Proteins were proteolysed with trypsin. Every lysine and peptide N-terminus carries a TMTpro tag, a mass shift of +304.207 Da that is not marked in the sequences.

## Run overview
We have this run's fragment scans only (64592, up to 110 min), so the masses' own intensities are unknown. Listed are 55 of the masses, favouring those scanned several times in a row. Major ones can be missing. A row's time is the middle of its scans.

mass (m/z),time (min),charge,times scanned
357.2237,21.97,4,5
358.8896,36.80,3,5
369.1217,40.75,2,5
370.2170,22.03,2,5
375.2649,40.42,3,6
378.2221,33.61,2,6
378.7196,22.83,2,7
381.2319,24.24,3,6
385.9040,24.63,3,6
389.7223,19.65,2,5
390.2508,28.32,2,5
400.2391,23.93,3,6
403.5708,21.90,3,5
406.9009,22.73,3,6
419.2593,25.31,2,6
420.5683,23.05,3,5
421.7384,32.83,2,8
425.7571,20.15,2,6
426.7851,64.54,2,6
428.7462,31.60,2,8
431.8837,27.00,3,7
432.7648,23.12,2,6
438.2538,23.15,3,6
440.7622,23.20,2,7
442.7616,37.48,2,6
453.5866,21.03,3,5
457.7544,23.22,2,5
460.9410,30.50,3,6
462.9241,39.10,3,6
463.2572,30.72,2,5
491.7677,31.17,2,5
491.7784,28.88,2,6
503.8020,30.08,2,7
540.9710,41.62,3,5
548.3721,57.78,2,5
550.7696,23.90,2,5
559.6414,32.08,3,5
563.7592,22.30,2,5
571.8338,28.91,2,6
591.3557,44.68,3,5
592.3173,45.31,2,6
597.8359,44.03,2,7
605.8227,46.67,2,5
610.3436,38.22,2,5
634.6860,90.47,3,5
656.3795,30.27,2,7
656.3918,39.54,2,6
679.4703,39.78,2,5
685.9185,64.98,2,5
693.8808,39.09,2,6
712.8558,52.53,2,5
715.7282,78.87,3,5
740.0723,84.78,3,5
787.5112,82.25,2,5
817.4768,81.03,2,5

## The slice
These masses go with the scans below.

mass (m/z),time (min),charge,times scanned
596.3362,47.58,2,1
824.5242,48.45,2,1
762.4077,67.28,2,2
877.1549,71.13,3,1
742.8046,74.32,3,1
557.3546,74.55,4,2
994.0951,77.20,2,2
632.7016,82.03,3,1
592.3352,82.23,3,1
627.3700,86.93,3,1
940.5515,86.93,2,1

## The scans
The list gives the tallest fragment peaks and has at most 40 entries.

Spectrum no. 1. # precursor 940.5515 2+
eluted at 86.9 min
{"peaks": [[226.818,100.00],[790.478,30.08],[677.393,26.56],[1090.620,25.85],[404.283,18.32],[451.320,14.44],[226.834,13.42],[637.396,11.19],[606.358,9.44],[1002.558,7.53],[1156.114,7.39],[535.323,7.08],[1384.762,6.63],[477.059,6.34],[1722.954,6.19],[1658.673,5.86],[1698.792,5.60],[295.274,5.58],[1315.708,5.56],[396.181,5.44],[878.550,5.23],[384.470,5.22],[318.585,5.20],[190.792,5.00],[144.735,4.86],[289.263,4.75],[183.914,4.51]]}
Assigned peaks:
451.320 y1+ +K
637.396 y2+ +W
878.550 y4+ +IQ
1090.620 y6+ +PD
404.283 b1+ +V
535.323 b2+ +M
606.358 b3+ +A
677.393 b4+ +A
790.478 b5+ +L
1002.558 b7+ +PD
Suggested sequence: VMAALPDIQWK
Posterior probability: 99%

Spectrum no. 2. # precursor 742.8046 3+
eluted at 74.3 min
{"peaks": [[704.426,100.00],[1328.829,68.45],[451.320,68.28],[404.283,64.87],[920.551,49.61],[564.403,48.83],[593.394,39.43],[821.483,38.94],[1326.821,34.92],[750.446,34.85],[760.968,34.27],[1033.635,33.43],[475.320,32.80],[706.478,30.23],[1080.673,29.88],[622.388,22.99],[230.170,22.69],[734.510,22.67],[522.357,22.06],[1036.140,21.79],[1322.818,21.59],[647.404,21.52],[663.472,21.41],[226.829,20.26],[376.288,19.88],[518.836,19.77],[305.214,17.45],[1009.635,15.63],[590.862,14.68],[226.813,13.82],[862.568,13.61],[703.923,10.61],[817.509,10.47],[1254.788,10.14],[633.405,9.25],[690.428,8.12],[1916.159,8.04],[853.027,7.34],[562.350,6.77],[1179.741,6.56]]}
Assigned peaks:
451.320 y1+ +K
522.357 y2+ +A
593.394 y3+ +A
706.478 y4+ +I
518.836 b4++
562.350 b5++ +S
590.862 b6++ +G
647.404 b7++ +L
704.426 b8++ +N
760.968 b9++ +I
817.509 b10++ +I
853.027 b11++ +A
305.214 whole tag
Suggested sequence: KLADSGLNIIAAK
Posterior probability: 99%
Probably co-isolated: VAFQAVIK/2 at m/z 742.48, with b2+ 475.320, y2+ 564.403, b3+ 622.388, y3+ 663.472, y4+ 734.510, b4+ 750.446, b5+ 821.483, y5+ 862.568, b6+ 920.551, y6+ 1009.635, b7+ 1033.635, y7+ 1080.673

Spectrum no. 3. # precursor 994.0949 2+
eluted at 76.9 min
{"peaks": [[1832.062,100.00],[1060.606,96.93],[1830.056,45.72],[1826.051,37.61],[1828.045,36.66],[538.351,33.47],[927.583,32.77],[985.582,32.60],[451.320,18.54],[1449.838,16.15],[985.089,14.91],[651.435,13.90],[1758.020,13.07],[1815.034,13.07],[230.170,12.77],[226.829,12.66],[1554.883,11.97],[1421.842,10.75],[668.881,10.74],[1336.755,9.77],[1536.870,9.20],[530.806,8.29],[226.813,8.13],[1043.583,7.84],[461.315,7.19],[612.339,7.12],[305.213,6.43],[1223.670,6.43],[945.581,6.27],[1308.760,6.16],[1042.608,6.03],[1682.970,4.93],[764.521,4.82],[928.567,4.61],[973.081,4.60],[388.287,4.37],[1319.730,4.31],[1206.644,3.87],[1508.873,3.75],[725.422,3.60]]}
Assigned peaks:
451.320 y1+ +K
538.351 y2+ +S
651.435 y3+ +I
764.521 y4+ +L
927.583 y5+ +Y
1042.608 y6+ +D
461.315 b1+ +R
945.581 b6+
1060.606 b7+ +D
530.806 b7++
1223.670 b8+ +Y
612.339 b8++
1336.755 b9+ +L
668.881 b9++
1449.838 b10+ +I
725.422 b10++
1536.870 b11+ +S
1508.873 y11-H2O+
1043.583 b7-NH3+
1206.644 b8-NH3+
1319.730 b9-NH3+
1308.760 a9+
1421.842 a10+
985.089 prec-H2O++
985.582 prec-NH3++
305.213 whole tag
Suggested sequence: RAQSVVDYLISK
Posterior probability: 99%

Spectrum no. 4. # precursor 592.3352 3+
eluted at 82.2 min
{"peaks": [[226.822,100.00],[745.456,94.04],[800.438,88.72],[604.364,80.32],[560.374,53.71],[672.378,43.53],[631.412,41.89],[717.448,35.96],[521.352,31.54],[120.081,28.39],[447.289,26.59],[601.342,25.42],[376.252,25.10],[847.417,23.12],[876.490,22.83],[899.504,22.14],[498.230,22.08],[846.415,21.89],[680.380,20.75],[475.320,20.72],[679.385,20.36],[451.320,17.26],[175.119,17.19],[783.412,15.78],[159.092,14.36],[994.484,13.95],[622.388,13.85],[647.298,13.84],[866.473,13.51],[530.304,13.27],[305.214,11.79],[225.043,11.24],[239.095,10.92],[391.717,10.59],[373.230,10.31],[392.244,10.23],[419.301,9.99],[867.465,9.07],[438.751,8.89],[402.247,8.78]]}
Assigned peaks:
175.119 y1+ +R
402.247 y3+ +NL
530.304 y4+ +Q
601.342 y5+ +A
672.378 y6+ +A
800.438 y7+ +Q
899.504 y8+ +V
376.252 b1+ +A
447.289 b2+ +A
560.374 b3+ +L
631.412 b4+ +A
745.456 b5+ +N
876.490 b6+ +M
783.412 y7-NH3+
305.214 whole tag
Suggested sequence: AALANMVQAAQNLR
Posterior probability: 99%

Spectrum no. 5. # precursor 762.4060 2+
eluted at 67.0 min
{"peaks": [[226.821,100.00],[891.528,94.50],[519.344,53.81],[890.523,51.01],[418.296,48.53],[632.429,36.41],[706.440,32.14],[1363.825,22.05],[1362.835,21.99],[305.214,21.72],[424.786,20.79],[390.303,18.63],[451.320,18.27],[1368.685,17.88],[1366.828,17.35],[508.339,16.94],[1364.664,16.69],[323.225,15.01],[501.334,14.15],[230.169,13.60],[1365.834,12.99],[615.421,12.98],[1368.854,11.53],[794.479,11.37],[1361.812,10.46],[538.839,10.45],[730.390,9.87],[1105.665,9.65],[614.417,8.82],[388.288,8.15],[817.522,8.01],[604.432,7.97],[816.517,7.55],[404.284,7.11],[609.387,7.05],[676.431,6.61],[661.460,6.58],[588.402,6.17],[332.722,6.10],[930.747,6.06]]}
Assigned peaks: no ion series assigned
Suggested sequence: none found
Some peaks fit a peptide that may have been co-isolated: ITIPSPTGK/2 at m/z 761.48, with y1+ 451.320, y2+ 508.339, b2+ 519.344, y3+ 609.387, b3+ 632.429, y4+ 706.440, b5+ 816.517, y6+ 890.523

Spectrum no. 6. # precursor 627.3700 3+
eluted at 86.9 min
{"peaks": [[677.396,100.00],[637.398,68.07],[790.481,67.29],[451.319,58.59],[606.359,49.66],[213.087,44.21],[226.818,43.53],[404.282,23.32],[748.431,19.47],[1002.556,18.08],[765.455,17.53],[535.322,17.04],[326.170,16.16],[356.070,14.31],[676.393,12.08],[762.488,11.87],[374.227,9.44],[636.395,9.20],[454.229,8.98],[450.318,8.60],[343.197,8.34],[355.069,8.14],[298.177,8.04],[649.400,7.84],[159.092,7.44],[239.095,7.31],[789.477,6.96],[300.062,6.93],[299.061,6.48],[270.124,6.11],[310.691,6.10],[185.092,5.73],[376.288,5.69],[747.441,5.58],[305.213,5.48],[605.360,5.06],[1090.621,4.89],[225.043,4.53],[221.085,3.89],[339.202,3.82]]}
Same neutral mass as scan 1, at another charge and at about the same time. Shared peaks include scan 1's b2+, b3+, b4+, b5+, b7+, y1+, y2+ and y6+.
Assigned peaks:
451.319 y1+ +K
637.398 y2+ +W
765.455 y3+ +Q
1090.621 y6+ +PDI
404.282 b1+ +V
535.322 b2+ +M
606.359 b3+ +A
677.396 b4+ +A
790.481 b5+ +L
1002.556 b7+ +PD
310.691 y2-NH3++
747.441 y3-H2O+
748.431 y3-NH3+
376.288 a1+
649.400 a4+
762.488 a5+
185.092 PD-CO internal
213.087 PD internal
326.170 LPD internal
454.229 PDIQ internal
159.092 immonium W
305.213 whole tag
Suggested sequence: VMAALPDIQWK
Posterior probability: 99%

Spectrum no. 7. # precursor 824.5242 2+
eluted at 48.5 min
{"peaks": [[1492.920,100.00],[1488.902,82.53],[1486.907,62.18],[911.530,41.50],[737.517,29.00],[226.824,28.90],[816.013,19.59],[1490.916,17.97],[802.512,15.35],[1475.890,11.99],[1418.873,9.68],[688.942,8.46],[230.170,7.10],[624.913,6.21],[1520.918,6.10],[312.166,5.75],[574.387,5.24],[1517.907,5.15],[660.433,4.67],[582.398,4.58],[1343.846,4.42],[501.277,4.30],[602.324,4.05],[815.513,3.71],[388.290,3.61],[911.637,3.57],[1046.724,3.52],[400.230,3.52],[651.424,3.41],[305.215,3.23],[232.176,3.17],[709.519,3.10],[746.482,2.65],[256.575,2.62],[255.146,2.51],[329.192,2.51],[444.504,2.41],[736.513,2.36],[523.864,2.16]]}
Assigned peaks:
329.192 y3+ +GPR
400.230 y4+ +A
501.277 y5+ +T
602.324 y6+ +T
911.530 y9+ +PLV
737.517 b1+ +K
1046.724 b4+ +PLV
574.387 b5++ +T
624.913 b6++ +T
660.433 b7++ +A
688.942 b8++ +G
255.146 y2-NH3+
312.166 y3-NH3+
651.424 b7-H2O++
709.519 a1+
815.513 prec-H2O++
816.013 prec-NH3++
305.215 whole tag
Suggested sequence: KPLVTTAGPR
Posterior probability: 99%

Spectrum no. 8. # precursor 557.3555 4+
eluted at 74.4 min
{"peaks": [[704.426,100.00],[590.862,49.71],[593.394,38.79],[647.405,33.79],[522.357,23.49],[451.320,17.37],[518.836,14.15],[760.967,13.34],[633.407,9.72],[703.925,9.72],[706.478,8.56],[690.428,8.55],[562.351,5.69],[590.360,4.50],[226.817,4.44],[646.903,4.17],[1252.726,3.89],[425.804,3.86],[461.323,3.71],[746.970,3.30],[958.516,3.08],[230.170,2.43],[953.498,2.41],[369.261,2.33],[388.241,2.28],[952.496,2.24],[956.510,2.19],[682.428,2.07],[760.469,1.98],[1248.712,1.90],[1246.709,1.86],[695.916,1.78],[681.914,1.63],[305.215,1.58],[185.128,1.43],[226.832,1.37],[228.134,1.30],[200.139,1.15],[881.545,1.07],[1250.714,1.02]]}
The same neutral mass as scan 2, in a different charge state and at about the same time. The peaks in common include scan 2's b6++, b7++, b8++, b9++, y1+, y2+, y3+ and y4+.
Assigned peaks:
451.320 y1+ +K
522.357 y2+ +A
593.394 y3+ +A
706.478 y4+ +I
369.261 b1++ +K
425.804 b2++ +L
461.323 b3++ +A
518.836 b4++ +D
562.351 b5++ +S
590.862 b6++ +G
647.405 b7++ +L
704.426 b8++ +N
760.967 b9++ +I
695.916 b8-NH3++
185.128 LA internal
200.139 LN-CO internal
228.134 LN internal
305.215 whole tag
Suggested sequence: KLADSGLNIIAAK
Posterior probability: 99%

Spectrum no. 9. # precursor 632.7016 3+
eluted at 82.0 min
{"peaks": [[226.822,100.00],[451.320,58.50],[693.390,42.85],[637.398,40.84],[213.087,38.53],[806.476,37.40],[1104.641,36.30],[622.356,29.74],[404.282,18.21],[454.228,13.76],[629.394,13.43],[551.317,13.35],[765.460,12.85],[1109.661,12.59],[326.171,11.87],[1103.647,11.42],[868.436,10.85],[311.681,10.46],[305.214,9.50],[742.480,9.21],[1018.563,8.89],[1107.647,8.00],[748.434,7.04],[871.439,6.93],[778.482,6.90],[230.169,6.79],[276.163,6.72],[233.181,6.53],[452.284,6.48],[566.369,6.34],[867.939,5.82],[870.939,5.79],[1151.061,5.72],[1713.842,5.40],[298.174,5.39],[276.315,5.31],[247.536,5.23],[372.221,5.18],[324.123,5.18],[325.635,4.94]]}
Compared with scan 1, the neutral mass is about 15.99 Da heavier. The peaks in common include scan 1's b1+, y1+ and y2+. Moved by the same mass: that scan's b2+ to 551.317, b3+ to 622.356, b4+ to 693.390, b5+ to 806.476, b7+ to 1018.563.
Assigned peaks:
451.320 y1+ +K
637.398 y2+ +W
765.460 y3+ +Q
404.282 b1+ +V
551.317 b2+ +M[Oxidation]
622.356 b3+ +A
693.390 b4+ +A
806.476 b5+ +L
1018.563 b7+ +PD
748.434 y3-NH3+
629.394 b4-CH4SO+
742.480 b5-CH4SO+
778.482 a5+
213.087 PD internal
326.171 LPD internal
454.228 PDIQ internal
305.214 whole tag
Suggested sequence: VM[Oxidation]AALPDIQWK
Posterior probability: 99%

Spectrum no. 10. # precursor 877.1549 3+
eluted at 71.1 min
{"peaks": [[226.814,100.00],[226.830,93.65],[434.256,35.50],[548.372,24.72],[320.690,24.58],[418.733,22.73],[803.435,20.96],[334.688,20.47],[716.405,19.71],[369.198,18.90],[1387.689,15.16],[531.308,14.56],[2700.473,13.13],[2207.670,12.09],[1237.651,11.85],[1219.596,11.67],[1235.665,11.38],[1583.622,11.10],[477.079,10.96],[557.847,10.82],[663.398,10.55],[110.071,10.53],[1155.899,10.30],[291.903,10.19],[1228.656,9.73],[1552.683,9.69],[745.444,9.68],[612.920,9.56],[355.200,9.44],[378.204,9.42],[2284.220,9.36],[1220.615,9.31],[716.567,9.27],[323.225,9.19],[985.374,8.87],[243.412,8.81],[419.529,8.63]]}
Assigned peaks: no ion series assigned
Suggested sequence: unassigned

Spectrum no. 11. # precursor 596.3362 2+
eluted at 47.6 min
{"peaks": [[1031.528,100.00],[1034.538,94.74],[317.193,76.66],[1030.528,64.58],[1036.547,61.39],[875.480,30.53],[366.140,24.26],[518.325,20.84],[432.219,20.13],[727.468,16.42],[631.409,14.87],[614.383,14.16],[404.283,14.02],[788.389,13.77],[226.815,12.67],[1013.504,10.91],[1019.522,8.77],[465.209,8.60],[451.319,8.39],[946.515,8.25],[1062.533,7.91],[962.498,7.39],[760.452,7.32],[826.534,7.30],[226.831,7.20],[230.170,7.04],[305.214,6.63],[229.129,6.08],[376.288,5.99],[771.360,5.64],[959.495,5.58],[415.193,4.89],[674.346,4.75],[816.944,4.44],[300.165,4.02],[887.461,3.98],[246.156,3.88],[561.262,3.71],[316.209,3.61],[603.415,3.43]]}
Assigned peaks:
246.156 y2+ +AR
317.193 y3+ +A
432.219 y4+ +D
561.262 y5+ +E
674.346 y6+ +I
788.389 y7+ +N
404.283 b1+ +V
518.325 b2+ +N
631.409 b3+ +I
760.452 b4+ +E
875.480 b5+ +D
946.515 b6+ +A
229.129 y2-NH3+
300.165 y3-NH3+
415.193 y4-NH3+
771.360 y7-NH3+
614.383 b3-NH3+
376.288 a1+
603.415 a3+
305.214 whole tag
Suggested sequence: VNIEDAAR
Posterior probability: 99%

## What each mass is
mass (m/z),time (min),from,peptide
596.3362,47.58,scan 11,VNIEDAAR
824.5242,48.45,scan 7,KPLVTTAGPR
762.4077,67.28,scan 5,unknown
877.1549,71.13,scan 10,unknown
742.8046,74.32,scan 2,KLADSGLNIIAAK
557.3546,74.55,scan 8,KLADSGLNIIAAK
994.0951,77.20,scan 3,RAQSVVDYLISK
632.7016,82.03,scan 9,VM[Oxidation]AALPDIQWK
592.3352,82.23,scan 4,AALANMVQAAQNLR
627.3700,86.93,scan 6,VMAALPDIQWK
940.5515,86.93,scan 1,VMAALPDIQWK